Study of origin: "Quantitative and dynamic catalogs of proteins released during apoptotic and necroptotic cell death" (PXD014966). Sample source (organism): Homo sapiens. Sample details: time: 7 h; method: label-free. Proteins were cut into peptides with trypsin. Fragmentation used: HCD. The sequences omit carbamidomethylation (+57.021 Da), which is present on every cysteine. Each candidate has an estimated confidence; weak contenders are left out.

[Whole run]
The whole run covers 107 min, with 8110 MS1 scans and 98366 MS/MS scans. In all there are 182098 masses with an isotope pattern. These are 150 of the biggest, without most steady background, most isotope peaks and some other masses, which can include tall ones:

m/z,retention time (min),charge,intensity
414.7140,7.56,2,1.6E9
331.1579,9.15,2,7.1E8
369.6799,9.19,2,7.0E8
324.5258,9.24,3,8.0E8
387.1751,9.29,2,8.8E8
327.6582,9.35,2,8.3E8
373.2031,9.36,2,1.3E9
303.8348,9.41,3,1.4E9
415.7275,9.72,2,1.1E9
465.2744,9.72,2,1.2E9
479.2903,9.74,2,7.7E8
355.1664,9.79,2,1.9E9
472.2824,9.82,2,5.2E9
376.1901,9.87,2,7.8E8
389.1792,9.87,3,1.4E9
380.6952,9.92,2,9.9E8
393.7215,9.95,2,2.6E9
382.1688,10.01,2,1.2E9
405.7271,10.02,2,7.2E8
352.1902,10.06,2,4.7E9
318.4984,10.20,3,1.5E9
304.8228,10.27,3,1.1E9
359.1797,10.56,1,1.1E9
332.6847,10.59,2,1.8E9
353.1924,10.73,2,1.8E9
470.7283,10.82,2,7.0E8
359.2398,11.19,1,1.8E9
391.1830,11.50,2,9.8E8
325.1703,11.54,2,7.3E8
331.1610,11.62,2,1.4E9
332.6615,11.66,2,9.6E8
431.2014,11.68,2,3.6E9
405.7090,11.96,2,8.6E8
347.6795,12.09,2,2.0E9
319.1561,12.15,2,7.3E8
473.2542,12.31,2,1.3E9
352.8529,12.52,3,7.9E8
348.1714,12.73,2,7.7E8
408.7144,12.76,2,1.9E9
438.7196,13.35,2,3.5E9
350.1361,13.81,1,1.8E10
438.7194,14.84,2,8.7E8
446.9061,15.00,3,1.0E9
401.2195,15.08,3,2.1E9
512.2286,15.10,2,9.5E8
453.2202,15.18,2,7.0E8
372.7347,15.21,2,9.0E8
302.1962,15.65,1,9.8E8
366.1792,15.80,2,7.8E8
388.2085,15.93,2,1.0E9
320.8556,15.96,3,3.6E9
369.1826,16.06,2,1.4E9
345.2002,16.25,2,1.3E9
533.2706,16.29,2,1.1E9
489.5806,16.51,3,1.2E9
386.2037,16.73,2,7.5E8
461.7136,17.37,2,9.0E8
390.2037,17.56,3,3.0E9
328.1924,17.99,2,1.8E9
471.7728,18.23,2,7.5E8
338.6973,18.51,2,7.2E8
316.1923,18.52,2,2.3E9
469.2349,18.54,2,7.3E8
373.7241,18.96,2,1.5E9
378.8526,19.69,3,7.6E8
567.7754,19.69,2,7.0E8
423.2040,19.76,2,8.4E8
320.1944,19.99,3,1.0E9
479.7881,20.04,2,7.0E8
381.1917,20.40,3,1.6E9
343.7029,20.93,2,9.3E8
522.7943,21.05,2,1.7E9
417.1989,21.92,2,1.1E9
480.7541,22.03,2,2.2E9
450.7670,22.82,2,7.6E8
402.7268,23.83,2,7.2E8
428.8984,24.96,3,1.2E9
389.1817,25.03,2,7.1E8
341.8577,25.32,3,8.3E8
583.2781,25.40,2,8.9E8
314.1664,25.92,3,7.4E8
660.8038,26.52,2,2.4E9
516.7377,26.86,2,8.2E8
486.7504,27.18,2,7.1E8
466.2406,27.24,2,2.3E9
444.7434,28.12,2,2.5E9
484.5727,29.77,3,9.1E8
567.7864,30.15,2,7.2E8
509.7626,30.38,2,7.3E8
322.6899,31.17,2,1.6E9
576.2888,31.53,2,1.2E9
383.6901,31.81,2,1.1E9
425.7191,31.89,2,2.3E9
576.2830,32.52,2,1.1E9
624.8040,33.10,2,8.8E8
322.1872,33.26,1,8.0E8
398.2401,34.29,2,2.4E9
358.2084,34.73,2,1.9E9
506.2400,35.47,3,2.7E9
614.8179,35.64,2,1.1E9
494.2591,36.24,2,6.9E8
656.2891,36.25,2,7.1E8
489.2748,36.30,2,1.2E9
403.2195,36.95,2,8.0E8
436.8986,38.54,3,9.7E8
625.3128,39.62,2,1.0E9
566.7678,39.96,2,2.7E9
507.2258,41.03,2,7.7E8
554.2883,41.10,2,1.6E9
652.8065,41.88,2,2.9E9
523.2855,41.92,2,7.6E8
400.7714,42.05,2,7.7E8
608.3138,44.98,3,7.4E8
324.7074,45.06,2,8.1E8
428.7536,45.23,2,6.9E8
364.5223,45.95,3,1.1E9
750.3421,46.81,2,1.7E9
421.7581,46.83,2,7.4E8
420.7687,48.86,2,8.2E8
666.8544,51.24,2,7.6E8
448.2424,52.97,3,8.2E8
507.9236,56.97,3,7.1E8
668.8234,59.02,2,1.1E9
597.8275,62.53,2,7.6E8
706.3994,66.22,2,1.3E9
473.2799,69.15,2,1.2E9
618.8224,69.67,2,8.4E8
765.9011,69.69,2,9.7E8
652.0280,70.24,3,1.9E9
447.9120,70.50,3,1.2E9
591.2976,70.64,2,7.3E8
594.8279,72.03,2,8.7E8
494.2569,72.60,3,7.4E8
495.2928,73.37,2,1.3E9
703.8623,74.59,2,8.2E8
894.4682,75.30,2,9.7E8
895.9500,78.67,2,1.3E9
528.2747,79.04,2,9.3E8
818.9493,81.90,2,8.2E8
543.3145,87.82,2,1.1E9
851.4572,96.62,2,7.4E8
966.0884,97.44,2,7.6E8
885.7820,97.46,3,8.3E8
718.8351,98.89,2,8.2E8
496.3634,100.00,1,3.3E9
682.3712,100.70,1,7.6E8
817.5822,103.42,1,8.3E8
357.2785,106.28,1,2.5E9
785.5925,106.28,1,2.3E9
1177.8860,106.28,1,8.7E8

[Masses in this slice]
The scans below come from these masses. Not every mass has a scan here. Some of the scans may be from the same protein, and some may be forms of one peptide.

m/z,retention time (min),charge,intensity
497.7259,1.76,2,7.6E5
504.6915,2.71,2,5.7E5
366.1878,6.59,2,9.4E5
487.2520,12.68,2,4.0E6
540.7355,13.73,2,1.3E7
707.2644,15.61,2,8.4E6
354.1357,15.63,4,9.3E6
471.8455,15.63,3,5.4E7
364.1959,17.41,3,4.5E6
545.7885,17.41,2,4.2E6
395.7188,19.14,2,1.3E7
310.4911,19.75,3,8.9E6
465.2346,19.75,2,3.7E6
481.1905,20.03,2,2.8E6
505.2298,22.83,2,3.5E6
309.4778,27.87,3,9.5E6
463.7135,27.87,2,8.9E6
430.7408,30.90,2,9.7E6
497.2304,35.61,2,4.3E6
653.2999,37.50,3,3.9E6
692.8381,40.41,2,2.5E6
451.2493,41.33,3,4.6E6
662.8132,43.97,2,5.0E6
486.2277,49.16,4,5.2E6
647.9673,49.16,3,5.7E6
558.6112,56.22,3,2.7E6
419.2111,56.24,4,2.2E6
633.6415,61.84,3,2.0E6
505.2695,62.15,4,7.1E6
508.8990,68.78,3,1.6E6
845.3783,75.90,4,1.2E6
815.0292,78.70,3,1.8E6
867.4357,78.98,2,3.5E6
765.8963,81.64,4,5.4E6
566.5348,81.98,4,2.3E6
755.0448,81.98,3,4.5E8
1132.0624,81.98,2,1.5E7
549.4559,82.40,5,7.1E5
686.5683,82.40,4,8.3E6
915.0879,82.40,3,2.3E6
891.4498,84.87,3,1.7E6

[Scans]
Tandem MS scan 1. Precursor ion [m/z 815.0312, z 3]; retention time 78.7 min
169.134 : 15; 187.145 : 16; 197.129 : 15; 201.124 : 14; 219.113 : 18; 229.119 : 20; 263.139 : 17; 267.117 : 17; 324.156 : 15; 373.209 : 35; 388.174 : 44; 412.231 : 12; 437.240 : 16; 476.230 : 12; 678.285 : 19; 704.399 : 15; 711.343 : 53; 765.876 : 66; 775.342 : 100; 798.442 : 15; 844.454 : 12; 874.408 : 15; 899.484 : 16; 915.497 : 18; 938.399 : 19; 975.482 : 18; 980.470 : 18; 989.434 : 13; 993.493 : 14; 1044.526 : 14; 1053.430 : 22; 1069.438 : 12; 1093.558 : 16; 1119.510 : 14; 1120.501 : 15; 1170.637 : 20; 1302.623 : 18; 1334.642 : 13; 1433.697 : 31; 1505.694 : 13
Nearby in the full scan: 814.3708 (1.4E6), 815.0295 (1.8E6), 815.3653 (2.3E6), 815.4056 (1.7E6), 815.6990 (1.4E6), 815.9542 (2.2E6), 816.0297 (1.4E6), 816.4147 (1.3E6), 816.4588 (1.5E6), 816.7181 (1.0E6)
Top candidate: LPPEPGLSDSYSFDYPSDM(+15.99)GPR
Confidence in the match: fairly confident, 90%
From: Isoform 2 of Ribonucleoprotein PTB-binding 1 (RAVER1, Q8IY67-2)
Fragment assignments:
internal PPE: 324.156
y7^2+: 388.174
y4-CH4SO: 412.231
b4: 437.240
y4: 476.230
y6: 678.285
b7: 704.399
y7-CH4SO: 711.343
y7: 775.342
y8-CH4SO: 874.408
y8: 938.399
b10-H2O: 975.482
y9-CH4SO: 989.434
b10: 993.493
y9: 1053.430
b14: 1505.694

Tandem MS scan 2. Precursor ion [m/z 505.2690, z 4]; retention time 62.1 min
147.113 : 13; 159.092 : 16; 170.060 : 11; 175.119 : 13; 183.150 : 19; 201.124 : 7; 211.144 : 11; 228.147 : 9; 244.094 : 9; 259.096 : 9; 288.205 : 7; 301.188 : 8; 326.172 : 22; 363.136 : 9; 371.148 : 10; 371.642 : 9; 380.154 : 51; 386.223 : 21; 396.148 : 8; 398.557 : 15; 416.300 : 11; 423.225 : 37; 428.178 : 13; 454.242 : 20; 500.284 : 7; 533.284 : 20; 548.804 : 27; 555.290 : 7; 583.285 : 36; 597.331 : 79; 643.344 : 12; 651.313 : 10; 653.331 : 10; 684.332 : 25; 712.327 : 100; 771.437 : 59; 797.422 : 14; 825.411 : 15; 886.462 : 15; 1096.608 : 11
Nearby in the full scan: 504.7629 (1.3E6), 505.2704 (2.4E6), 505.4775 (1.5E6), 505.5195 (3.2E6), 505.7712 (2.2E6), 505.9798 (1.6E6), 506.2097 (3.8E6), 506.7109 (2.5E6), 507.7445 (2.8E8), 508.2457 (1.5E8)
Top candidate: RAPEEELPPLDPEEIRK
Confidence in the match: confident, 99%
From: Isoform 2 of Ribonucleoprotein PTB-binding 1 (RAVER1, Q8IY67-2) (or a close relative)
Fragment assignments:
y1: 147.113
internal LP-CO: 183.150
internal LP: 211.144
b2: 228.147
internal PLD: 326.172
y6^2+: 386.223
y10^3+: 398.557
y3: 416.300
internal PPLD: 423.225
b4: 454.242
y9^2+: 548.804
a5: 555.290
b5: 583.285
y10^2+: 597.331
a6: 684.332
b6: 712.327
y6: 771.437
a7: 797.422
b7: 825.411
y7: 886.462
y9: 1096.608

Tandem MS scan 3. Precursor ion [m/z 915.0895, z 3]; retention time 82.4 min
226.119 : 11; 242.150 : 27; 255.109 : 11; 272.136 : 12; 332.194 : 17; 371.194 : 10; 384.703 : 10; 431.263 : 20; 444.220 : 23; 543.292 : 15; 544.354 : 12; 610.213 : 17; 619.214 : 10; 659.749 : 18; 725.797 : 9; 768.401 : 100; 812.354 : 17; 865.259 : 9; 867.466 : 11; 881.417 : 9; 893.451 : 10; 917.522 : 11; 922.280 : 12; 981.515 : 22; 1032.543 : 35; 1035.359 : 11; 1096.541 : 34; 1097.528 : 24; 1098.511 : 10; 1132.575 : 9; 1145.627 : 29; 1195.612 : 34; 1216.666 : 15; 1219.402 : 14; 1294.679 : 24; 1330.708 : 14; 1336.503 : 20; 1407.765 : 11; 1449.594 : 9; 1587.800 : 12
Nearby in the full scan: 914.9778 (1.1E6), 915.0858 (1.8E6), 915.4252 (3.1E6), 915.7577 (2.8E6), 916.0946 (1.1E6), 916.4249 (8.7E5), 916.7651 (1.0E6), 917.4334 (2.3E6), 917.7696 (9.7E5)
Top candidate: DRPQEADGIDSVIVVDNVPQVGPDR and an iron(III) ion in place of three protons (+52.911 Da), position not fixed by the fragments
Confidence in the match: fairly confident, 90%
From: Eukaryotic translation initiation factor 3 subunit B (EIF3B, P55884)
Fragment assignments:
internal PQ: 226.119
b2-NH3: 255.109
b2: 272.136
y7^2+: 384.703
y4: 444.220
y5: 543.292
b11-H2O^2+: 610.213
b11^2+: 619.214
b12-H2O^2+: 659.749
y7: 768.401
b7: 865.259
y8: 867.466
b8: 922.280
y9: 981.515
b9: 1035.359
y10: 1096.541
y11: 1195.612
b11-H2O: 1219.402
y12: 1294.679
b12: 1336.503
y13: 1407.765
b13: 1449.594

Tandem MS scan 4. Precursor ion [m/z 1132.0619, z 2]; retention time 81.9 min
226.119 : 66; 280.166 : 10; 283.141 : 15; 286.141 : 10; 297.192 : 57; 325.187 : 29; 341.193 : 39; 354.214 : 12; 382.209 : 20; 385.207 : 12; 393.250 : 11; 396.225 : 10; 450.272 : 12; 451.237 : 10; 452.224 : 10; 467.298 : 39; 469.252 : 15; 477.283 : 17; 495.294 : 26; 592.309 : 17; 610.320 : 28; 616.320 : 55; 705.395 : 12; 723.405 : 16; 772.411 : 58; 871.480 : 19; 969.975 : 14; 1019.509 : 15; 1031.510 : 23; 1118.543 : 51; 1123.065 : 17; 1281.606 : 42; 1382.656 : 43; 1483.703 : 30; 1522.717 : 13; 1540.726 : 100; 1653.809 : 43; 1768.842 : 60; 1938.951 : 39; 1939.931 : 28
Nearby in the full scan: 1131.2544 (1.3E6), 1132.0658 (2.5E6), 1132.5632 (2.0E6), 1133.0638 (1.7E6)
Top candidate: GPAVGIDLGTTYSCVGVFQHGK
Confidence in the match: confident, 99%
From: Heat shock cognate 71 kDa protein (HSPA8, P11142)
Fragment assignments:
b3: 226.119
internal GID: 286.141
a4: 297.192
b4: 325.187
y3: 341.193
a5: 354.214
b5: 382.209
internal VGID: 385.207
y4-NH3: 452.224
a6: 467.298
y4: 469.252
b6-H2O: 477.283
b6: 495.294
b7-H2O: 592.309
b7: 610.320
y5: 616.320
b8-H2O: 705.395
b8: 723.405
y7: 772.411
y8: 871.480
y18^2+: 969.975
y19^2+: 1019.509
y9: 1031.510
y10: 1118.543
precursor-H2O^2+: 1123.065
y11: 1281.606
y12: 1382.656
y13: 1483.703
y14-H2O: 1522.717
y14: 1540.726
y15: 1653.809
y16: 1768.842
y18: 1938.951

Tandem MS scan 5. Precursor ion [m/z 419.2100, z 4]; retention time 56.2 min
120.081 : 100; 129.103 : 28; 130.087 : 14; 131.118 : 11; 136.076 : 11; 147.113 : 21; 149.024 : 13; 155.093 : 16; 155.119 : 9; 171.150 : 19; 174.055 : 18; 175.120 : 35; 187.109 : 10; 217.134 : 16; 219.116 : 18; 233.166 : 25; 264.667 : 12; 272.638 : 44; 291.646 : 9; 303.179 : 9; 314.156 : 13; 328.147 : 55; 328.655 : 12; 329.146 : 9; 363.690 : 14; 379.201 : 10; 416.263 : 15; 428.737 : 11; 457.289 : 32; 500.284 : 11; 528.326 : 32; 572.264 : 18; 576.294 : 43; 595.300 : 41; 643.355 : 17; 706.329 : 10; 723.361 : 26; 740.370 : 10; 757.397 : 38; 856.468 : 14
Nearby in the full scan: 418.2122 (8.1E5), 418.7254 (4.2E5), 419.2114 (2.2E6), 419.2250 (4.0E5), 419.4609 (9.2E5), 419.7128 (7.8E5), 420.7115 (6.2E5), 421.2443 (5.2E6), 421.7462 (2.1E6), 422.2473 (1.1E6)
Top candidate: HW(+3.99)PFM(+15.99)VVNDAGRPK
Confidence in the match: fairly confident, 85%
Could also be: anything else [doubtful, 15%]
From: Heat shock cognate 71 kDa protein (HSPA8, P11142)
Fragment assignments:
immonium F: 120.081
y1-H2O: 129.103
y1-NH3: 130.087
y1: 147.113
y5^2+: 264.667
internal VND: 329.146
y7^2+: 379.201
y8^2+: 428.737
y4: 457.289
y5: 528.326
b4: 572.264
y6: 643.355
y7-NH3: 740.370
y7: 757.397
y8: 856.468

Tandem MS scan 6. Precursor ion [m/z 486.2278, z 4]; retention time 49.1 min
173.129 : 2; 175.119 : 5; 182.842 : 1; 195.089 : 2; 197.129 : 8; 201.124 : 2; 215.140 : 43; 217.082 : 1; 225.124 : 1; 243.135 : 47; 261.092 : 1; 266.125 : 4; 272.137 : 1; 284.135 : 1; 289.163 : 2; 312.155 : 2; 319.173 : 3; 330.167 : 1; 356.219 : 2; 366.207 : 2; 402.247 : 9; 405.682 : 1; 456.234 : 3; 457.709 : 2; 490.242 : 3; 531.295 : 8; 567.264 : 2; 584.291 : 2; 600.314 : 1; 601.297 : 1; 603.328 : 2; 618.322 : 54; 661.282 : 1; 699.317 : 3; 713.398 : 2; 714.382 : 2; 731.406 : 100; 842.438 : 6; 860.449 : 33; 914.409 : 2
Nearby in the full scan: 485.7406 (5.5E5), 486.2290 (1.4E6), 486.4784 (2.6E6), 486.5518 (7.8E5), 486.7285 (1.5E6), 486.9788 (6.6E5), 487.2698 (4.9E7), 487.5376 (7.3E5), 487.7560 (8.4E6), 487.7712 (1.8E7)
Top candidate: EIAGHIMEFSQDQHGSR
Confidence in the match: confident, 99%
From: Pumilio homolog 1 (PUM1, Q14671)
Fragment assignments:
y1: 175.119
a2: 215.140
b2-H2O: 225.124
b2: 243.135
internal AGH: 266.125
y5-NH3^2+: 284.135
y3: 319.173
y7-NH3^2+: 405.682
y4: 456.234
y8^2+: 457.709
b5-H2O: 490.242
y15^3+: 567.264
y5: 584.291
b6-H2O: 603.328
y11^2+: 661.282
y6: 699.317
y8: 914.409

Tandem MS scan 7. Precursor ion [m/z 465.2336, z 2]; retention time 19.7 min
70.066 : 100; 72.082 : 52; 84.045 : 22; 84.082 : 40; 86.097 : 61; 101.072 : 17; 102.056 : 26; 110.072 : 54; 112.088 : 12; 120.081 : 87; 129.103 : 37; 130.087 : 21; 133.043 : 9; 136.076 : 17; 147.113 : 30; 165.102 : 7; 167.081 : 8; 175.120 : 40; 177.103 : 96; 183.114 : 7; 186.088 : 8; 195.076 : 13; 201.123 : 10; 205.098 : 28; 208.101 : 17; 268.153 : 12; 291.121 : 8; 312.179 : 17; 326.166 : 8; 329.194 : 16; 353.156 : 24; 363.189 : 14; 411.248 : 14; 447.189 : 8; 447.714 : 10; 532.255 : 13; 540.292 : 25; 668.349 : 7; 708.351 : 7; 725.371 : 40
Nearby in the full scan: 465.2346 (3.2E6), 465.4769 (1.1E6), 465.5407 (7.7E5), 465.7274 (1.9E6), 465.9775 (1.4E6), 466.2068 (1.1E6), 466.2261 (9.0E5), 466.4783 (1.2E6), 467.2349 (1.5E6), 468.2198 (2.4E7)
Top candidate: GFGQEVHR
Confidence in the match: confident, 99%
From: SR-related and CTD-associated factor 8 (SCAF8, Q9UPN6)
Fragment assignments:
immonium V: 72.082
immonium E-H2O: 84.045
immonium Q: 101.072
immonium E: 102.056
immonium H: 110.072
immonium R-NH3: 112.088
immonium F: 120.081
y1: 175.120
a2: 177.103
internal GQ: 186.088
b2: 205.098
y2: 312.179
y5-NH3^2+: 326.166
y6^2+: 363.189
y3: 411.248
y4: 540.292
y5: 668.349
y6-NH3: 708.351
y6: 725.371

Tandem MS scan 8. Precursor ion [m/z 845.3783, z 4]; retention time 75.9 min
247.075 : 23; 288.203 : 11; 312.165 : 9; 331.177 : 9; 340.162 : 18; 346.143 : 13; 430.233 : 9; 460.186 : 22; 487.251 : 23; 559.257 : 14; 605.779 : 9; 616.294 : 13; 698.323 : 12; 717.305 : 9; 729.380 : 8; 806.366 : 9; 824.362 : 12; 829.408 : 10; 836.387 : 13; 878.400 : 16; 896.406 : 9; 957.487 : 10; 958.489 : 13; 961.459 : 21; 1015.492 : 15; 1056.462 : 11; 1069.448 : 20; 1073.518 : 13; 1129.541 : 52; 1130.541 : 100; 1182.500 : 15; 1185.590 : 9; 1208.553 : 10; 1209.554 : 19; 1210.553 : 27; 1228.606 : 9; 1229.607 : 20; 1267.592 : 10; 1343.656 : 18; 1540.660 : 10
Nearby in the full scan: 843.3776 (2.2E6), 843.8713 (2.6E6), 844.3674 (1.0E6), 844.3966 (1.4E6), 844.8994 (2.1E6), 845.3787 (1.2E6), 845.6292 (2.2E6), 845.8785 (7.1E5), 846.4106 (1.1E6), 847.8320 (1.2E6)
Top candidate: LYQSAGGM(+15.99)PGGM(+15.99)PGGFPGGGAPPSGGASSGPTIEEVD
Confidence in the match: tentative, 60%
Could also be: anything else [tentative, 40%]
From: Heat shock cognate 71 kDa protein (HSPA8, P11142), if the peptide is right
Fragment assignments:
b8-H2O: 806.366
b8: 824.362
b12: 1182.500
b16: 1540.660
Another precursor seems to contribute: MDVNVGDIDIEGPEGK, 2+, precursor 844.40. Ions: b2 247.075, b3 346.143, y4 430.233, b4 460.186, y5 487.251, b5 559.257, y6 616.294, y7 729.380, y9 957.487, y11 1129.541, y12 1228.606

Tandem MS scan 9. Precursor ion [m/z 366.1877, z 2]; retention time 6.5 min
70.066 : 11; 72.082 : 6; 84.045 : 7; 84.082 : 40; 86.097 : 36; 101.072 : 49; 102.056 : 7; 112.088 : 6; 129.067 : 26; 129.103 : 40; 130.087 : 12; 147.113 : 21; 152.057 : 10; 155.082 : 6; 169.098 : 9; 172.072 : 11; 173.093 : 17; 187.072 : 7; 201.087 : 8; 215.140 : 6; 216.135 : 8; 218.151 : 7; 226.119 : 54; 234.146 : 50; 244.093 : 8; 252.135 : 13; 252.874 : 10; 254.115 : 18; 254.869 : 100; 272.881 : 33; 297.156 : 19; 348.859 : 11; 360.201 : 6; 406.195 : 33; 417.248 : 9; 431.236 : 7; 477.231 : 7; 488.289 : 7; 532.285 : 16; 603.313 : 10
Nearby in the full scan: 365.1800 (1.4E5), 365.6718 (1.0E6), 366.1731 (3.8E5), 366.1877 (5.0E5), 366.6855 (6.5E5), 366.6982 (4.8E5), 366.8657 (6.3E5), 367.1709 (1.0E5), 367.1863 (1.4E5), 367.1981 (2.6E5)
Top candidate: GADAAQAK
Confidence in the match: confident, 99%
From: Polypeptide N-acetylgalactosaminyltransferase 2 (GALNT2, Q10471)
Fragment assignments:
immonium Q-NH3: 84.045
immonium K-NH3: 84.082
a2: 101.072
b2: 129.067
y1-H2O: 129.103
y1-NH3: 130.087
y1: 147.113
y2: 218.151
b3: 244.093
y4: 417.248
y5: 488.289
y6: 603.313

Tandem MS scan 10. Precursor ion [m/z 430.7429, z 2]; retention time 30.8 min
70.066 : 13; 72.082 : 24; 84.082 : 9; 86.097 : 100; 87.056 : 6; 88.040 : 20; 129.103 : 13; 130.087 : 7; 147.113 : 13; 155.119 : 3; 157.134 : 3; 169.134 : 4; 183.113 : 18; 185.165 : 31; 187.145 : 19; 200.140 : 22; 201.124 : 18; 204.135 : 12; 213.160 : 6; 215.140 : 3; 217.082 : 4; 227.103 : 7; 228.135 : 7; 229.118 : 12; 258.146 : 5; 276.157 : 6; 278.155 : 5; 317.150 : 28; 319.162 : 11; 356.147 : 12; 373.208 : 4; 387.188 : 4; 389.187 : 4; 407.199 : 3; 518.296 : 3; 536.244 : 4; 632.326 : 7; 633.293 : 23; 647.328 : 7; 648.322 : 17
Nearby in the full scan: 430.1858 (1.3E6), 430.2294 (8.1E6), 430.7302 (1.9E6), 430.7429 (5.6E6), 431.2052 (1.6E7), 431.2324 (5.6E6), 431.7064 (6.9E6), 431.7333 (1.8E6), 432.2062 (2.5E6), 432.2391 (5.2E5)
Top candidate: VLSREEK
Confidence in the match: doubtful, 15%
Could also be: VISEREK [doubtful, 15%]; anything else [leaning, 70%]
From: DNA topoisomerase I, mitochondrial (TOP1MT, Q969P6), if the peptide is right
Fragment assignments under the best match:
immonium V: 72.082
immonium K-NH3: 84.082
immonium L/I: 86.097
y1-H2O: 129.103
y1-NH3: 130.087
y1: 147.113
internal LS-H2O: 183.113
a2: 185.165
internal LS: 201.124
b2: 213.160
y2-H2O: 258.146
y2: 276.157
y3-H2O: 387.188
y5: 648.322

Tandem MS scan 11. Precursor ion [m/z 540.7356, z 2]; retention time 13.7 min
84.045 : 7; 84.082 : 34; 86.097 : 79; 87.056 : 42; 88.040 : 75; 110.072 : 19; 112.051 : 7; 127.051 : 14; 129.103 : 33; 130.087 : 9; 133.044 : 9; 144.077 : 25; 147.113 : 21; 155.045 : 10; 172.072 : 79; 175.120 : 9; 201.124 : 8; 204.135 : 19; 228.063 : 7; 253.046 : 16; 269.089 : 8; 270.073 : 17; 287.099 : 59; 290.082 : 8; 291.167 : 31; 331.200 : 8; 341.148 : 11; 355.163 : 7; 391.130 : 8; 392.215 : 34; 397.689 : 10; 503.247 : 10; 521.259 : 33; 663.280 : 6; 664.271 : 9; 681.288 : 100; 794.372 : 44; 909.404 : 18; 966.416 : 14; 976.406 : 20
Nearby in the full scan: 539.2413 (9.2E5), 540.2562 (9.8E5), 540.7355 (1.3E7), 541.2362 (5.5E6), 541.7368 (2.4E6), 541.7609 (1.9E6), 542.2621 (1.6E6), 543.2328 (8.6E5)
Top candidate: NGDICETSGK
Confidence in the match: confident, 99%
From: Survival motor neuron protein (SMN1, Q16637)
Fragment assignments:
immonium E-H2O: 84.045
immonium K-NH3: 84.082
immonium L/I: 86.097
a1: 87.056
immonium D: 88.040
y1-H2O: 129.103
y1-NH3: 130.087
immonium C(cam): 133.044
a2: 144.077
y1: 147.113
b2-NH3: 155.045
b2: 172.072
y2: 204.135
b3-H2O: 269.089
b3-NH3: 270.073
b3: 287.099
internal CE: 290.082
y3: 291.167
y6^2+: 341.148
internal CET: 391.130
y4: 392.215
y7^2+: 397.689
y5-H2O: 503.247
y5: 521.259
y6-H2O: 663.280
y6: 681.288
y7: 794.372
y8: 909.404
y9: 966.416

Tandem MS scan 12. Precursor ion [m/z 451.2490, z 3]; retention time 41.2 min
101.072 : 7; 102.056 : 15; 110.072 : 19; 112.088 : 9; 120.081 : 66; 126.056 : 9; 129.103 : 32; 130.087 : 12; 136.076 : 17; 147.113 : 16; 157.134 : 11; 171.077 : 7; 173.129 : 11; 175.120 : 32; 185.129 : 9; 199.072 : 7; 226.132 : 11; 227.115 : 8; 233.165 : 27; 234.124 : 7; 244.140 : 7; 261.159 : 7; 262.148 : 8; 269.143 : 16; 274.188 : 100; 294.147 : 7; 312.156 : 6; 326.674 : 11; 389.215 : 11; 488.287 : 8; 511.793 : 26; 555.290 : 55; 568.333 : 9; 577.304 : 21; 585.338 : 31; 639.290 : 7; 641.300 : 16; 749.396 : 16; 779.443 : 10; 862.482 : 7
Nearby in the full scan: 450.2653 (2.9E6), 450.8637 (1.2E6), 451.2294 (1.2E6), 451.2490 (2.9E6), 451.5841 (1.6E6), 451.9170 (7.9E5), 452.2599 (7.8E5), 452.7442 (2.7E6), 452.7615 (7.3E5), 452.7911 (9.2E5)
Top candidate: ESISRPPPVDVR
Confidence in the match: confident, 99%
From: SR-related and CTD-associated factor 8 (SCAF8, Q9UPN6)
Fragment assignments:
a1: 102.056
immonium R-NH3: 112.088
y1: 175.120
b2-H2O: 199.072
internal SR-H2O: 226.132
internal SR: 244.140
y2: 274.188
b3-H2O: 312.156
b6-H2O^2+: 326.674
y3: 389.215
y4: 488.287
y9^2+: 511.793
b5-H2O: 555.290
y10^2+: 568.333
y5: 585.338
b7-H2O: 749.396
y7: 779.443

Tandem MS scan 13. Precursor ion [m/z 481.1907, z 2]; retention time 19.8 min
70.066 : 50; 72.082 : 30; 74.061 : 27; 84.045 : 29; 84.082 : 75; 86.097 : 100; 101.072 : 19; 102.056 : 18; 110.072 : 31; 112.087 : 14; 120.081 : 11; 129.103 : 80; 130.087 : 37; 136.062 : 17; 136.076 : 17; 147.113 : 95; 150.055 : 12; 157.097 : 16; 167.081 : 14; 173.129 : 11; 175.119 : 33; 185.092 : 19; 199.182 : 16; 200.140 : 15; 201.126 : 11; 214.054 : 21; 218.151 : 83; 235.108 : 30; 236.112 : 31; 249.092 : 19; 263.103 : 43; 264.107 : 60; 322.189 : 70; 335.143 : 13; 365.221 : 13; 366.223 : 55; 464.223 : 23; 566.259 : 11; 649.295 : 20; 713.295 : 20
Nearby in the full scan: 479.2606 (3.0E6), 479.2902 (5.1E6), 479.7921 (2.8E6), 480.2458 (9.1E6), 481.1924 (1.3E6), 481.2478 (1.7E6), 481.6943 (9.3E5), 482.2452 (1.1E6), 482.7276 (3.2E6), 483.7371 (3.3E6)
Top candidate: TM(+15.99)M(+15.99)EDFR
Confidence in the match: fairly confident, 90%
From: Eukaryotic translation initiation factor 3 subunit B (EIF3B, P55884)
Fragment assignments:
a1: 74.061
immonium E-H2O: 84.045
immonium E: 102.056
immonium R-NH3: 112.087
immonium F: 120.081
y1: 175.119
b2-CH4SO: 185.092
b2: 249.092
y2: 322.189
y4: 566.259
y5-CH4SO: 649.295
y5: 713.295

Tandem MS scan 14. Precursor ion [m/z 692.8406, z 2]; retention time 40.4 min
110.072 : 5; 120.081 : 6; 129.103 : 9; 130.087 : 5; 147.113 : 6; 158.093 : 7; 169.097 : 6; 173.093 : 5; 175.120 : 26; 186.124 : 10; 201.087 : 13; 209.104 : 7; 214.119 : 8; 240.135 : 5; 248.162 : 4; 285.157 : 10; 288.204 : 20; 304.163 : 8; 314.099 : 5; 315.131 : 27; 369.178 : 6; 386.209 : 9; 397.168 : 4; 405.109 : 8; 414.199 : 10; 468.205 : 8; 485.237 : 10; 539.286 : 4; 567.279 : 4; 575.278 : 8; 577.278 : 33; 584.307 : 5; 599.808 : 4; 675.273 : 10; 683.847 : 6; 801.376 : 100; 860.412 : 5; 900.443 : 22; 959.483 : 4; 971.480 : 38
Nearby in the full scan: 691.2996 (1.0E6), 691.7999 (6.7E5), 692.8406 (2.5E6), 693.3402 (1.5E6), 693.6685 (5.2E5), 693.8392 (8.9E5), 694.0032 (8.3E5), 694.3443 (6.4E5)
Top candidate: AENVAVPEAAEER
Confidence in the match: confident, 99%
From: Eukaryotic translation initiation factor 3 subunit B (EIF3B, P55884)
Fragment assignments:
y1-NH3: 158.093
a2: 173.093
y1: 175.120
internal NV-CO: 186.124
b2: 201.087
internal NV: 214.119
internal NVA: 285.157
y2: 304.163
b3: 315.131
internal PEAA: 369.178
b4-NH3: 397.168
b4: 414.199
b5: 485.237
b6-NH3: 567.279
y5: 575.278
b6: 584.307
y7: 801.376
y8: 900.443
y9: 971.480

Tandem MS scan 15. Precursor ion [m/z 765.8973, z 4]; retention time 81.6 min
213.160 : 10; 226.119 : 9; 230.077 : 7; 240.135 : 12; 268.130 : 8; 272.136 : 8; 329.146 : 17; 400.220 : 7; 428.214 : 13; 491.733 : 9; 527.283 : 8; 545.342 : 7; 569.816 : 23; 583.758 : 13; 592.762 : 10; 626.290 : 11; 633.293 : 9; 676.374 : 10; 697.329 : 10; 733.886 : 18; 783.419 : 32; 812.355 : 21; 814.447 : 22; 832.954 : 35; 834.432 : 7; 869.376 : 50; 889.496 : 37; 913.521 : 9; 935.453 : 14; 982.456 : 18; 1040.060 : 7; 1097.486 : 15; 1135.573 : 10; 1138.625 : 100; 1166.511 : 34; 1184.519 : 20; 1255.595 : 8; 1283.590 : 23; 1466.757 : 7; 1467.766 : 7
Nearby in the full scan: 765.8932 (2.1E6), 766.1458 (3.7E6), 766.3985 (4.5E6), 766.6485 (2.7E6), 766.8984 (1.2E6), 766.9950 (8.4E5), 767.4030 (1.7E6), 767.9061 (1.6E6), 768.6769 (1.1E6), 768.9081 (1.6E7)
Top candidate: DRPQEADGIDSVIVVDNVPQVGPDRLEK
Confidence in the match: confident, 99%
From: Eukaryotic translation initiation factor 3 subunit B (EIF3B, P55884)
Fragment assignments:
internal VI: 213.160
internal PQ: 226.119
internal DN: 230.077
b2: 272.136
internal QEA: 329.146
internal VVDN: 428.214
b9^2+: 491.733
y4: 545.342
y10^2+: 569.816
b11-H2O^2+: 583.758
b11^2+: 592.762
b5: 626.290
b12-H2O^2+: 633.293
y12^2+: 676.374
b6: 697.329
y13^2+: 733.886
y14^2+: 783.419
b7: 812.355
y7: 814.447
y15^2+: 832.954
b8: 869.376
y16^2+: 889.496
y8: 913.521
b9: 982.456
y19^2+: 1040.060
b10: 1097.486
y10: 1138.625
b11-H2O: 1166.511
b11: 1184.519
a12: 1255.595
b12: 1283.590
y13: 1466.757
y13 iso1: 1467.766

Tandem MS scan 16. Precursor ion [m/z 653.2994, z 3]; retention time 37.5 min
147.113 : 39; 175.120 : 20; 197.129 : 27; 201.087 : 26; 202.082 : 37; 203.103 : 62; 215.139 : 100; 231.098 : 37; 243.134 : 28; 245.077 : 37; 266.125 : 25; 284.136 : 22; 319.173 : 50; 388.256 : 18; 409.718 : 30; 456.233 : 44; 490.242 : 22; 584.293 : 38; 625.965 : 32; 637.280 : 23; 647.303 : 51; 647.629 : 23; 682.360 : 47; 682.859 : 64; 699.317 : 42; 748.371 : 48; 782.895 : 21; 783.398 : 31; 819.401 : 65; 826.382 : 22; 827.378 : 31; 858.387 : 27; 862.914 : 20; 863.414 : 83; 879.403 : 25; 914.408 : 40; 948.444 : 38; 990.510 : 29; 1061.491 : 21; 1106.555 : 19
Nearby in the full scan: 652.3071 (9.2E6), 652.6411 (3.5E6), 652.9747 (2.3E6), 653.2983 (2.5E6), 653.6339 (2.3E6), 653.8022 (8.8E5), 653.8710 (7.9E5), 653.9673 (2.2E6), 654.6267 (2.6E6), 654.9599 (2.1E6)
Compared with scan 6, this peptide measures about 15.99 Da heavier. Recurring here: scan 6's b2, y1, y3, y4, y5, y6 and y8.
Top candidate: EIAGHIM(+15.99)EFSQDQHGSR
Confidence in the match: confident, 99%
From: Pumilio homolog 1 (PUM1, Q14671)
Fragment assignments:
y1: 175.120
a2: 215.139
b2: 243.134
internal AGH: 266.125
y5-NH3^2+: 284.136
y3: 319.173
y4: 456.233
b5-H2O: 490.242
y5: 584.293
precursor-H2O^3+: 647.303
precursor-NH3^3+: 647.629
y6: 699.317
y15-CH4SO^2+: 826.382
y7: 827.378
y15^2+: 858.387
b8-H2O: 879.403
y8: 914.408
y9: 1061.491

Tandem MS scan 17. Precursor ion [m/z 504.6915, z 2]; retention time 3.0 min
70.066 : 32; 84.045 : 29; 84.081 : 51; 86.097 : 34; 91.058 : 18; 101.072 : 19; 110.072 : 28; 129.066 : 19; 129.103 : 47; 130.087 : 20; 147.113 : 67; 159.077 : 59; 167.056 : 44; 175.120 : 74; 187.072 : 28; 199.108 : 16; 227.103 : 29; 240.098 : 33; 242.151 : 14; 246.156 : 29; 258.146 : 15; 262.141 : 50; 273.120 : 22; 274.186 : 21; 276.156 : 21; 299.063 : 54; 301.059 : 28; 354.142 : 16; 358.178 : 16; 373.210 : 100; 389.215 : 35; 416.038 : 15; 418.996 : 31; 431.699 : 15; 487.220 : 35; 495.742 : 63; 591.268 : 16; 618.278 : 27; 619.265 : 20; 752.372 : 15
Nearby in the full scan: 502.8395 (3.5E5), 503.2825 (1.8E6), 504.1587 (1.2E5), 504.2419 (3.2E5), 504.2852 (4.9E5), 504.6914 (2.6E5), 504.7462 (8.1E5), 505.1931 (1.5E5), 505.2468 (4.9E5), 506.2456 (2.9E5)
Top candidate: DADSDENDK
Confidence in the match: confident, 98%
From: Pumilio homolog 1 (PUM1, Q14671)
Fragment assignments:
immonium E-H2O: 84.045
immonium K-NH3: 84.081
y1-H2O: 129.103
y1-NH3: 130.087
y1: 147.113
a2: 159.077
b2: 187.072
y2: 262.141
y6^2+: 354.142
y3-H2O: 358.178
y4-H2O: 487.220

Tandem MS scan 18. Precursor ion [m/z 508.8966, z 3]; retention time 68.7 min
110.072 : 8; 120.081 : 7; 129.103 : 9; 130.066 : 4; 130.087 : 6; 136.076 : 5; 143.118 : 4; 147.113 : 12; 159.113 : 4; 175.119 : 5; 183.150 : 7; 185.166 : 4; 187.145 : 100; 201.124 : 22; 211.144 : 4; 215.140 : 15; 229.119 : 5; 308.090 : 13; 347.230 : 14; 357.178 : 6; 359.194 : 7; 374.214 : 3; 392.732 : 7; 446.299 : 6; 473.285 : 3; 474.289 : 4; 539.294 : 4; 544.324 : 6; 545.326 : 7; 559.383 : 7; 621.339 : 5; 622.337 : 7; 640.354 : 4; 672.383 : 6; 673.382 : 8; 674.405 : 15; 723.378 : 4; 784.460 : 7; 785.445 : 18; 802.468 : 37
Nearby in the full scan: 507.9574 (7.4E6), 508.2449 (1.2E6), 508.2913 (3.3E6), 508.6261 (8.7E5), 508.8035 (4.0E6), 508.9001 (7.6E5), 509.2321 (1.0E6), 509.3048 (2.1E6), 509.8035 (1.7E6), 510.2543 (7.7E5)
Top candidate: no peptide assigned
Seems to contain ions of: TIQDLVSLK, 2+, precursor 508.80. Ions: y1 147.113, b2 215.140, y3 347.230, y4 446.299, y5 559.383, y6 674.405, y7 802.468

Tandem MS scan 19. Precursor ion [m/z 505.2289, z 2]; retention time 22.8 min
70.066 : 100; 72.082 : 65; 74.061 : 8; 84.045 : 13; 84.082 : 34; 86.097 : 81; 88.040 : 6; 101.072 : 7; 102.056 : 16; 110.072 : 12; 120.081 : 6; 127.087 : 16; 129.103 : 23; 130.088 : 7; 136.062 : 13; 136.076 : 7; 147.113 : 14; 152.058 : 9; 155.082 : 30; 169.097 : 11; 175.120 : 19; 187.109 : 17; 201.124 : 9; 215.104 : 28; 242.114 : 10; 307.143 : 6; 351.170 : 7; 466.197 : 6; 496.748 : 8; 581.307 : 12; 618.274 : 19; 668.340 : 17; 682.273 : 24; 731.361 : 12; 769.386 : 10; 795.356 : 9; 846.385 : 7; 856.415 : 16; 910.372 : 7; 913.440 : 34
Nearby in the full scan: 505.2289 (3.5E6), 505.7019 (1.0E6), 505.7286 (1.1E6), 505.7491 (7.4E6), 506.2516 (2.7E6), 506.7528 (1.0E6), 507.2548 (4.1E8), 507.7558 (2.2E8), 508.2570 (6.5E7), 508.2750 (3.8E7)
Top candidate: VDISEDGM(+15.99)K
Confidence in the match: confident, 99%
From: Replication factor C subunit 5 (RFC5, P40937)
Fragment assignments:
immonium V: 72.082
immonium E-H2O: 84.045
immonium K-NH3: 84.082
immonium L/I: 86.097
immonium D: 88.040
immonium E: 102.056
y1-H2O: 129.103
y1-NH3: 130.088
y1: 147.113
a2: 187.109
b2: 215.104
y3: 351.170
y4: 466.197
y6-CH4SO: 618.274
y6: 682.273
y7-CH4SO: 731.361
y7: 795.356
y8-CH4SO: 846.385

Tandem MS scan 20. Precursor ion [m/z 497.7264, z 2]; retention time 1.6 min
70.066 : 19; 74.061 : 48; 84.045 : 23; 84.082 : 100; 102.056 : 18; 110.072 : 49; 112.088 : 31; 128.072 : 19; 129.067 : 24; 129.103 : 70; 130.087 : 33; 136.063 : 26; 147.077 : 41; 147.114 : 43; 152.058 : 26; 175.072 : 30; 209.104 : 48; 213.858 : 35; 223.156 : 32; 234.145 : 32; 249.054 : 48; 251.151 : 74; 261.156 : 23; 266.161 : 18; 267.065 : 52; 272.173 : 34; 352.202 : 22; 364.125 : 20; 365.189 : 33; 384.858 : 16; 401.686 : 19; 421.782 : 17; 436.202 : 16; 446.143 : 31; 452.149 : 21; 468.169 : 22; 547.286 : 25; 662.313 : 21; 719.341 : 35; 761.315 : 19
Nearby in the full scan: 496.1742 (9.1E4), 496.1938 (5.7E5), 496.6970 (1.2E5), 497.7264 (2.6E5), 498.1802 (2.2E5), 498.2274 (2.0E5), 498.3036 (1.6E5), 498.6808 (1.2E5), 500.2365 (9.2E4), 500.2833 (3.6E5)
Top candidate: SSTGDGTQNK
Confidence in the match: confident, 99%
From: mRNA cap guanine-N(7) methyltransferase (RNMT, O43148)
Fragment assignments:
immonium T: 74.061
immonium Q-NH3: 84.045
immonium K-NH3: 84.082
y1-H2O: 129.103
y1-NH3: 130.087
a2: 147.077
y1: 147.114
b2: 175.072
y2: 261.156
y8-H2O^2+: 401.686
y5: 547.286
y6: 662.313
y7: 719.341

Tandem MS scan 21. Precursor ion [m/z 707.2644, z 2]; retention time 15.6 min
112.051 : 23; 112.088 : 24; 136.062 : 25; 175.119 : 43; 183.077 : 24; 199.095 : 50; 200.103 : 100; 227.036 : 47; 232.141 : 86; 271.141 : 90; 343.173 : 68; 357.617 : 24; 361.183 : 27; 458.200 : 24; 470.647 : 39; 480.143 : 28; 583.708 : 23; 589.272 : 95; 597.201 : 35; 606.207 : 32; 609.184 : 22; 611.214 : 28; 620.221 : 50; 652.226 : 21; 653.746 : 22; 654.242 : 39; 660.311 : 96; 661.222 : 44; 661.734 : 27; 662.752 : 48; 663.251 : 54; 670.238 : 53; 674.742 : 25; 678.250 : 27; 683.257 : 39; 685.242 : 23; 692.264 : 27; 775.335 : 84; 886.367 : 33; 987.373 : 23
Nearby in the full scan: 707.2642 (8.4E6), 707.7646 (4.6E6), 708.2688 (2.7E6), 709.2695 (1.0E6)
Top candidate: AQAVSEDAGGNEGR and an iron(III) ion in place of three protons (+52.911 Da), position not fixed by the fragments
Confidence in the match: fairly confident, 90%
From: Eukaryotic translation initiation factor 3 subunit B (EIF3B, P55884)
Fragment assignments:
immonium R-NH3: 112.088
y1: 175.119
b2-NH3: 183.077
b2: 200.103
y2: 232.141
b3: 271.141
y3-H2O: 343.173
y3: 361.183
y4-NH3: 458.200
y6: 589.272
y7: 660.311
y8: 775.335

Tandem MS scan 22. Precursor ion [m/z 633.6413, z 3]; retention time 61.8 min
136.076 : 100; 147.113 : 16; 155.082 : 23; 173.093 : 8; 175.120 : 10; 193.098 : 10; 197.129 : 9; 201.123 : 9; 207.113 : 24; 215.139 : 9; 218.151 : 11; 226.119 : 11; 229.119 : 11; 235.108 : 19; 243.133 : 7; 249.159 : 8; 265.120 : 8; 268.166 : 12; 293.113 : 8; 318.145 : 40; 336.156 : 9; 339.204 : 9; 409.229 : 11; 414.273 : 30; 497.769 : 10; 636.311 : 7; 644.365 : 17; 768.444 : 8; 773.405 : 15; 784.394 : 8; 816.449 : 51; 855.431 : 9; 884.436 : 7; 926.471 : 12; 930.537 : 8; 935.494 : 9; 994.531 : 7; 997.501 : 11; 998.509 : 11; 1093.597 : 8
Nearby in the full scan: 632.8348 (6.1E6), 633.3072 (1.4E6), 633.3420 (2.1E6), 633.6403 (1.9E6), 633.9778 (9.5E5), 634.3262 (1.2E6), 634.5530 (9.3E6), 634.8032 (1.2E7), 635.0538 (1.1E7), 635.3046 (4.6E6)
Top candidate: AYVEIEYEQETEPVAK via the M+1 peak
Confidence in the match: fairly confident, 90%
From: Protein MAK16 homolog (MAK16, Q9BXY0)
Fragment assignments:
immonium Y: 136.076
y1: 147.113
internal PV: 197.129
y2-NH3: 201.123
a2: 207.113
internal EI-CO: 215.139
y2: 218.151
internal VE: 229.119
b2: 235.108
internal EI: 243.133
internal EY-CO: 265.120
internal PVA: 268.166
internal EY: 293.113
y4: 414.273
y6: 644.365
y7: 773.405
y8-NH3: 884.436

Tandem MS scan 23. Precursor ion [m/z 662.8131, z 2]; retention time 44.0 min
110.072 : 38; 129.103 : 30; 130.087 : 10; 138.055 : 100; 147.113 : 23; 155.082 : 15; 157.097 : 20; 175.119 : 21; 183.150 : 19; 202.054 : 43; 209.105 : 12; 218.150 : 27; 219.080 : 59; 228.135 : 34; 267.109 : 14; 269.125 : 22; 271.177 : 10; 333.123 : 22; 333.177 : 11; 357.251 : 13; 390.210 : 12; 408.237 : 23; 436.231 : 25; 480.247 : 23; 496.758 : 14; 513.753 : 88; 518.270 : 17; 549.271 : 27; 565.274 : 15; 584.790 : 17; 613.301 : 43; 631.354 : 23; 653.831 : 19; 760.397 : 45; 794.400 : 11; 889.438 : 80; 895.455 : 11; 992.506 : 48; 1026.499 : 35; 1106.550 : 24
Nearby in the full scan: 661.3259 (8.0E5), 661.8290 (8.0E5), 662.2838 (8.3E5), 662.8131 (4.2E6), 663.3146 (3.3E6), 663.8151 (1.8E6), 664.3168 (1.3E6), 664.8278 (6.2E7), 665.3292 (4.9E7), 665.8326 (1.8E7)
Top candidate: AM(+15.99)NPTNTVFDAK
Confidence in the match: confident, 99%
From: Heat shock cognate 71 kDa protein (HSPA8, P11142)
Fragment assignments:
y1-H2O: 129.103
y1-NH3: 130.087
y1: 147.113
b2-CH4SO: 155.082
y2: 218.150
b2: 219.080
b3-CH4SO: 269.125
b3: 333.123
y3: 333.177
y4: 480.247
y9^2+: 496.758
y7: 794.400
y8: 895.455
y9: 992.506
y10: 1106.550

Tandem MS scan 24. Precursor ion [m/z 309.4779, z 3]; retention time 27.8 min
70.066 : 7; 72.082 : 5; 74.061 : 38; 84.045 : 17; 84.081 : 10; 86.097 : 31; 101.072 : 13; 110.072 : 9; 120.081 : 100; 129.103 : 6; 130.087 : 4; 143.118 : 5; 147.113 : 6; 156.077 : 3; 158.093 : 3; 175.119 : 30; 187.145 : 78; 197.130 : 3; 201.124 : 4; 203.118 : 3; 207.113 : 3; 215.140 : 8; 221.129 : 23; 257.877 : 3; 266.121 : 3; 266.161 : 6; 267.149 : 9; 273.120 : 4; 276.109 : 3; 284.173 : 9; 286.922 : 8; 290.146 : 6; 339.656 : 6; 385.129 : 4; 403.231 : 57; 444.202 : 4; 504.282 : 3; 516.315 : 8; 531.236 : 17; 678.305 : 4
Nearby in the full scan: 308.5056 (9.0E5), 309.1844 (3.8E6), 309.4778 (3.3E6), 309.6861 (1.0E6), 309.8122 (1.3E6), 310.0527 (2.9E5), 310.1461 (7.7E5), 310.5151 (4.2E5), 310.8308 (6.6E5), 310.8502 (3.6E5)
Top candidate: TFFSCHK
Confidence in the match: confident, 99%
From: Retinoid-inducible serine carboxypeptidase (SCPEP1, Q9HB40)
Fragment assignments:
y1^2+: 74.061
immonium K-NH3: 84.081
immonium H: 110.072
immonium F: 120.081
y1-H2O: 129.103
y1-NH3: 130.087
y1: 147.113
a2: 221.129
y4^2+: 266.121
y2-H2O: 266.161
y2-NH3: 267.149
y2: 284.173
y5^2+: 339.656
internal SCH: 385.129
y3: 444.202
y4: 531.236
y5: 678.305

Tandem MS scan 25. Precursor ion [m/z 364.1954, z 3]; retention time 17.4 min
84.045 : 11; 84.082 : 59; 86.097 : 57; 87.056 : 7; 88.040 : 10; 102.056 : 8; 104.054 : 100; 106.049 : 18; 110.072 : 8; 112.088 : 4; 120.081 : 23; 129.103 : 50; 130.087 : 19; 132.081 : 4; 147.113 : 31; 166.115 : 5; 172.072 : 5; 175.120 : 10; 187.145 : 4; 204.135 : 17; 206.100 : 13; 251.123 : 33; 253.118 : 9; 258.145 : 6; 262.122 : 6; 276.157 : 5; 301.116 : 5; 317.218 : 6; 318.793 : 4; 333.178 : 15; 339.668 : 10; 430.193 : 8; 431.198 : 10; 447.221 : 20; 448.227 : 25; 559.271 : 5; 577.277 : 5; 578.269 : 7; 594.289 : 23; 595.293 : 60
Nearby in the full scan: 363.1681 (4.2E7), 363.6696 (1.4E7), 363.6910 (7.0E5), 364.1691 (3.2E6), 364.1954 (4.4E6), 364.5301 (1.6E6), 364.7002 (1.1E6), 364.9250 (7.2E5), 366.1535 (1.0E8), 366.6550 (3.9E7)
Top candidate: KLSDDNTIGK
Confidence in the match: fairly confident, 90%
From: Spectrin alpha chain, non-erythrocytic 1 (SPTAN1, Q13813)
Fragment assignments:
immonium K-NH3: 84.082
immonium L/I: 86.097
immonium N: 87.056
immonium D: 88.040
y1-H2O: 129.103
y1-NH3: 130.087
y1: 147.113
y2: 204.135
y5-NH3^2+: 258.145
y3: 317.218
b5: 559.271

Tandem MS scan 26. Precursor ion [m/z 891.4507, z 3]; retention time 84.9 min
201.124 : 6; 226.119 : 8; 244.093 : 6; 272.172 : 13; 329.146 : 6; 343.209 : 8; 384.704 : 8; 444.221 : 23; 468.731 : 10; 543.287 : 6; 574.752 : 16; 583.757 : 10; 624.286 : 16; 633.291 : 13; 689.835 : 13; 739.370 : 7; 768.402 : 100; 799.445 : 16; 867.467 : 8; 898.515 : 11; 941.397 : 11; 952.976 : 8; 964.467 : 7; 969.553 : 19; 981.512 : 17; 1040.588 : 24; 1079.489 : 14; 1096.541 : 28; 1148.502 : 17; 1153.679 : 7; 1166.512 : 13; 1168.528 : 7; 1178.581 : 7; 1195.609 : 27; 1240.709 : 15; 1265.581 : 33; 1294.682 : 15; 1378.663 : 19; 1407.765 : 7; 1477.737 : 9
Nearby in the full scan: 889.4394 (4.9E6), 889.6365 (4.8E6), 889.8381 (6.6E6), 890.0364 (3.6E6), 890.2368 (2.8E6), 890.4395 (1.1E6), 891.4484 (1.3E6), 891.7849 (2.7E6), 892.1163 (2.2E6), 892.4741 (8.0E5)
Top candidate: DRPQEAD(-18.01)GIDSVIVVDNVPQVGPDR
Confidence in the match: doubtful, 35%
Could also be: D(-18.01)RPQEADGIDSVIVVDNVPQVGPDR [doubtful, 35%]; DRPQEADGID(-18.01)SVIVVDNVPQVGPDR [doubtful, 10%]; DRPQE(-18.01)ADGIDSVIVVDNVPQVGPDR [doubtful, 5%]; anything else [doubtful, 15%]
From: Eukaryotic translation initiation factor 3 subunit B (EIF3B, P55884)
Fragment assignments under the best match:
internal PQ: 226.119
internal QEA: 329.146
y7^2+: 384.704
y4: 444.221
y5: 543.287
b11-H2O^2+: 574.752
b11^2+: 583.757
b12-H2O^2+: 624.286
b12^2+: 633.291
b13^2+: 689.835
b14^2+: 739.370
y7: 768.402
y8: 867.467
b18^2+: 952.976
y9: 981.512
b10: 1079.489
y10: 1096.541
b11-H2O: 1148.502
b11: 1166.512
y11-NH3: 1178.581
y11: 1195.609
b12: 1265.581
y12: 1294.682
b13: 1378.663
y13: 1407.765
b14: 1477.737

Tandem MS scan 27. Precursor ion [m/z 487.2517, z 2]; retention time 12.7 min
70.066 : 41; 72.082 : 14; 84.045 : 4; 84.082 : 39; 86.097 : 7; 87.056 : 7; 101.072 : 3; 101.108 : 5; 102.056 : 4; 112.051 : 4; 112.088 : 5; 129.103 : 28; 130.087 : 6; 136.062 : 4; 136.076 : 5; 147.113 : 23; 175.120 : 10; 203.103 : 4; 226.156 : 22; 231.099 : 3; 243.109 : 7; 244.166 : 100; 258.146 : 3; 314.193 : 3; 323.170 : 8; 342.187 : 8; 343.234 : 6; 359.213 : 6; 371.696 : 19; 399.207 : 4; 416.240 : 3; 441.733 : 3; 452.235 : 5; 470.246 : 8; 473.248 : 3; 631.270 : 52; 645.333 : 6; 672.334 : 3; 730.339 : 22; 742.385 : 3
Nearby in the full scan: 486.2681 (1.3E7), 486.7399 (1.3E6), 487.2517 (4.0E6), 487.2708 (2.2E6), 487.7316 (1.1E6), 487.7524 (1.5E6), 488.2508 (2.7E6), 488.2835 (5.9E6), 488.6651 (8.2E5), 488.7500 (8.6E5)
Top candidate: RETEDVPK
Confidence in the match: fairly confident, 90%
From: mRNA cap guanine-N(7) methyltransferase (RNMT, O43148)
Fragment assignments:
immonium P: 70.066
immonium V: 72.082
immonium E-H2O: 84.045
immonium K-NH3: 84.082
immonium K: 101.108
immonium E: 102.056
immonium R-NH3: 112.088
y1-H2O: 129.103
y1-NH3: 130.087
y1: 147.113
internal ET-CO: 203.103
y2-H2O: 226.156
internal ET: 231.099
y2: 244.166
y3: 343.234
b5: 631.270
b6: 730.339

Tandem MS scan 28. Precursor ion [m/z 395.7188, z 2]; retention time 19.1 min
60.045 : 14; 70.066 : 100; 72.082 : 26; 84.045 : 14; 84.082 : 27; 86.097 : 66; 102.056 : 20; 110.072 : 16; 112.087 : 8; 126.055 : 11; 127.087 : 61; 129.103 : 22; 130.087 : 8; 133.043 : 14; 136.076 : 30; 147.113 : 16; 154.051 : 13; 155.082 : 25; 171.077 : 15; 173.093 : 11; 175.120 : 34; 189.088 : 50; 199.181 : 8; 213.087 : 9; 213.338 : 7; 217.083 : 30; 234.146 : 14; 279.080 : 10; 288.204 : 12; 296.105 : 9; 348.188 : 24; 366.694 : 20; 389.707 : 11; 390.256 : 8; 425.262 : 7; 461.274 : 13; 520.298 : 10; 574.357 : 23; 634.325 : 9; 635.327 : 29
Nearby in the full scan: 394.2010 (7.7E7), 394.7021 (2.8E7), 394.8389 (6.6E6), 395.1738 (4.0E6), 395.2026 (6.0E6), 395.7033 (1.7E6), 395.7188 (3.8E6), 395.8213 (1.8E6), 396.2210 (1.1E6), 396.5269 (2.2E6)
Top candidate: SEIINSK
Confidence in the match: confident, 99%
From: Transmembrane protein 43 (TMEM43, Q9BTV4)
Fragment assignments:
a1: 60.045
immonium E-H2O: 84.045
immonium K-NH3: 84.082
immonium L/I: 86.097
immonium E: 102.056
y1-H2O: 129.103
y1-NH3: 130.087
y1: 147.113
a2: 189.088
b2: 217.083
y2: 234.146
y3: 348.188
y4: 461.274
y5: 574.357

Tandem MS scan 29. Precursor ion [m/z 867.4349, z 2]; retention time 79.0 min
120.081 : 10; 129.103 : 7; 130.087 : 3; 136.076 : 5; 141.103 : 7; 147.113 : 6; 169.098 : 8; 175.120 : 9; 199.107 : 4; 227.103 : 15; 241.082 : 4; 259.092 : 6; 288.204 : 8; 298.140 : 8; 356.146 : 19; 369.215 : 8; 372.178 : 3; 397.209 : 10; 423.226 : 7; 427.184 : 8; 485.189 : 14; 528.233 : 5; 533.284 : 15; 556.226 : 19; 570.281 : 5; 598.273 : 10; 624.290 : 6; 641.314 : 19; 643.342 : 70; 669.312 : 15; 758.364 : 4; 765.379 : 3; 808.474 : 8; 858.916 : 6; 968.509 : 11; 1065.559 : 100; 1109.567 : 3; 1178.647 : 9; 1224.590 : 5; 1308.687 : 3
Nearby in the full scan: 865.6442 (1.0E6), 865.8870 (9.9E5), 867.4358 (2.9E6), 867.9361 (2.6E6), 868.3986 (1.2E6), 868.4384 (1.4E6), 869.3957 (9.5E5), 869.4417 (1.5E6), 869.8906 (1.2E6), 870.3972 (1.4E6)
Top candidate: APEEELPPLDPEEIR
Confidence in the match: confident, 99%
From: Isoform 2 of Ribonucleoprotein PTB-binding 1 (RAVER1, Q8IY67-2) (or a close relative)
Fragment assignments:
a2: 141.103
b2: 169.098
y1: 175.120
internal PE-CO: 199.107
internal PE: 227.103
internal EE-H2O: 241.082
internal EE: 259.092
y2: 288.204
b3: 298.140
internal PEE: 356.146
internal EEL: 372.178
internal PPLD: 423.226
b4: 427.184
internal PEEE: 485.189
a5: 528.233
y9^2+: 533.284
b5: 556.226
internal PEEEL: 598.273
a6: 641.314
y5: 643.342
b6: 669.312
y6: 758.364
precursor-NH3^2+: 858.916
y8: 968.509
y9: 1065.559
y10: 1178.647

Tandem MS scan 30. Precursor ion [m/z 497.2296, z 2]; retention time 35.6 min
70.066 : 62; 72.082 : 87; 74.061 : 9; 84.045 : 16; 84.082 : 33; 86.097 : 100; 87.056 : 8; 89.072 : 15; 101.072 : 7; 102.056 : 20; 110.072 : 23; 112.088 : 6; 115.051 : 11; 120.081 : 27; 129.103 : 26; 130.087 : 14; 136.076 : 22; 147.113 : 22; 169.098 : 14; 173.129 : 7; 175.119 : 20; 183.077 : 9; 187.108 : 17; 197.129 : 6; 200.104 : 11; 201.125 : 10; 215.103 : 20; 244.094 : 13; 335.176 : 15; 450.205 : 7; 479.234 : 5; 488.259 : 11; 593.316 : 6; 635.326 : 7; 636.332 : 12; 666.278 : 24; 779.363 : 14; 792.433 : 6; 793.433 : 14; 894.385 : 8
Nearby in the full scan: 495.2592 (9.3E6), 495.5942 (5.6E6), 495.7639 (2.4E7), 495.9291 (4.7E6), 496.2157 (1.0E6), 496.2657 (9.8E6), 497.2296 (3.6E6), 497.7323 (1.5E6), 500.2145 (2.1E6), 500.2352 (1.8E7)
Against scan 19, the neutral mass is about 16.00 Da lighter. Shared peaks include scan 19's b2 and y1. Moved by the same mass: that scan's y3 to 335.176, y4 to 450.205, y6 to 666.278, y7 to 779.363.
Top candidate: VDISEDGMK
Confidence in the match: confident, 99%
From: Replication factor C subunit 5 (RFC5, P40937)
Fragment assignments:
immonium V: 72.082
immonium E-H2O: 84.045
immonium K-NH3: 84.082
immonium L/I: 86.097
immonium E: 102.056
y1-H2O: 129.103
y1-NH3: 130.087
y1: 147.113
internal IS-CO: 173.129
a2: 187.108
internal IS: 201.125
b2: 215.103
y3: 335.176
y4: 450.205
y6: 666.278
y7: 779.363
y8: 894.385

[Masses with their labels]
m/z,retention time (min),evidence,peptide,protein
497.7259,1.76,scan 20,SSTGDGTQNK,RNMT
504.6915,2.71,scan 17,DADSDENDK,PUM1
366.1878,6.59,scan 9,GADAAQAK,GALNT2
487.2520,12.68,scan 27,RETEDVPK,RNMT
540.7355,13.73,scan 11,NGDICETSGK,SMN1
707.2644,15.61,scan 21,AQAVSEDAGGNEGR with an iron(III) ion in place of three protons (+52.911 Da) (unlocalised),EIF3B
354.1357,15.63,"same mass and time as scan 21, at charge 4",AQAVSEDAGGNEGR with an iron(III) ion in place of three protons (+52.911 Da) (unlocalised),EIF3B
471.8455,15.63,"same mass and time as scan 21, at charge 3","AQAVSEDAGGNEGR, carrying an iron(III) ion in place of three protons (+52.911 Da) at an undetermined site",EIF3B
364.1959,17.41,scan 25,KLSDDNTIGK,SPTAN1
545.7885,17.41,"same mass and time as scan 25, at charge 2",KLSDDNTIGK,SPTAN1
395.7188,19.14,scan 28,SEIINSK,TMEM43
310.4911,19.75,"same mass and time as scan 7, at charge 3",GFGQEVHR,SCAF8
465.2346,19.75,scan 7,GFGQEVHR,SCAF8
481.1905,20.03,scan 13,TM(+15.99)M(+15.99)EDFR,EIF3B
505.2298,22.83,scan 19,VDISEDGM(+15.99)K,RFC5
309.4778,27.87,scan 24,TFFSCHK,SCPEP1
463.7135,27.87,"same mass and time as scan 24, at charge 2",TFFSCHK,SCPEP1
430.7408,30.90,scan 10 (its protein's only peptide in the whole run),VLSREEK (only a guess),"TOP1MT, if the peptide is right (rests on one peptide)"
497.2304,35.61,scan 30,VDISEDGMK,RFC5
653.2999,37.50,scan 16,EIAGHIM(+15.99)EFSQDQHGSR,PUM1
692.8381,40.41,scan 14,AENVAVPEAAEER,EIF3B
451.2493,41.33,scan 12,ESISRPPPVDVR,SCAF8
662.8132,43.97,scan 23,AM(+15.99)NPTNTVFDAK,HSPA8
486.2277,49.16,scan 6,EIAGHIMEFSQDQHGSR,PUM1
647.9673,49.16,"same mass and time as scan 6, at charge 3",EIAGHIMEFSQDQHGSR,PUM1
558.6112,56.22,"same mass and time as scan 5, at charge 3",HW(+3.99)PFM(+15.99)VVNDAGRPK,HSPA8
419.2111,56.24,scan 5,HW(+3.99)PFM(+15.99)VVNDAGRPK,HSPA8
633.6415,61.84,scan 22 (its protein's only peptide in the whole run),AYVEIEYEQETEPVAK via the M+1 peak,MAK16 (rests on one peptide)
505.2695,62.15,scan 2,RAPEEELPPLDPEEIRK,RAVER1 (or a close relative)
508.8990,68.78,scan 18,unknown,-
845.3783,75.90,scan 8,LYQSAGGM(+15.99)PGGM(+15.99)PGGFPGGGAPPSGGASSGPTIEEVD (uncertain),"HSPA8, if the peptide is right"
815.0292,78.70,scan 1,LPPEPGLSDSYSFDYPSDM(+15.99)GPR,RAVER1
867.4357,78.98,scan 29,APEEELPPLDPEEIR,RAVER1 (or a close relative)
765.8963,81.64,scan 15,DRPQEADGIDSVIVVDNVPQVGPDRLEK,EIF3B
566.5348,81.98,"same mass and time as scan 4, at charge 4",GPAVGIDLGTTYSCVGVFQHGK,HSPA8
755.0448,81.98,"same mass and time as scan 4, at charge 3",GPAVGIDLGTTYSCVGVFQHGK,HSPA8
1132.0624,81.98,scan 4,GPAVGIDLGTTYSCVGVFQHGK,HSPA8
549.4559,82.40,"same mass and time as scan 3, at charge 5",DRPQEADGIDSVIVVDNVPQVGPDR with an iron(III) ion in place of three protons (+52.911 Da); the site is not settled,EIF3B
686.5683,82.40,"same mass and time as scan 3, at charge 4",DRPQEADGIDSVIVVDNVPQVGPDR with an iron(III) ion in place of three protons (+52.911 Da); the site is not settled,EIF3B
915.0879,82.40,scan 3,DRPQEADGIDSVIVVDNVPQVGPDR + an iron(III) ion in place of three protons (+52.911 Da) (site open),EIF3B
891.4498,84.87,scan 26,DRPQEAD(-18.01)GIDSVIVVDNVPQVGPDR (site uncertain),EIF3B

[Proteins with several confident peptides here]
- Scans 1, 2 and 29: 3 peptides of Isoform 2 of Ribonucleoprotein PTB-binding 1 (RAVER1, Q8IY67-2). These scans cover residues 30-46 and 574-595 of its 739 residues. 2 of the peptides could also come from a close relative.
- Scans 3, 13, 14, 15, 21 and 26: 5 peptides of Eukaryotic translation initiation factor 3 subunit B (EIF3B, P55884). These scans cover residues 4-16, 121-134, 175-202 and 752-758 of its 814 residues.
- Scans 4, 5 and 23: 3 peptides of Heat shock cognate 71 kDa protein (HSPA8, P11142). These scans cover residues 4-25, 60-71 and 89-102 of its 646 residues. Scan 8 may belong here too.
- Scans 6, 16 and 17: 2 peptides of Pumilio homolog 1 (PUM1, Q14671). These scans cover residues 244-252 and 848-864 of its 1186 residues.
- Scans 7 and 12: 2 peptides of SR-related and CTD-associated factor 8 (SCAF8, Q9UPN6). These scans cover residues 1025-1036 and 1140-1147 of its 1271 residues.
- Scans 20 and 27: 2 peptides of mRNA cap guanine-N(7) methyltransferase (RNMT, O43148). These scans cover residues 107-114 and 117-126 of its 476 residues.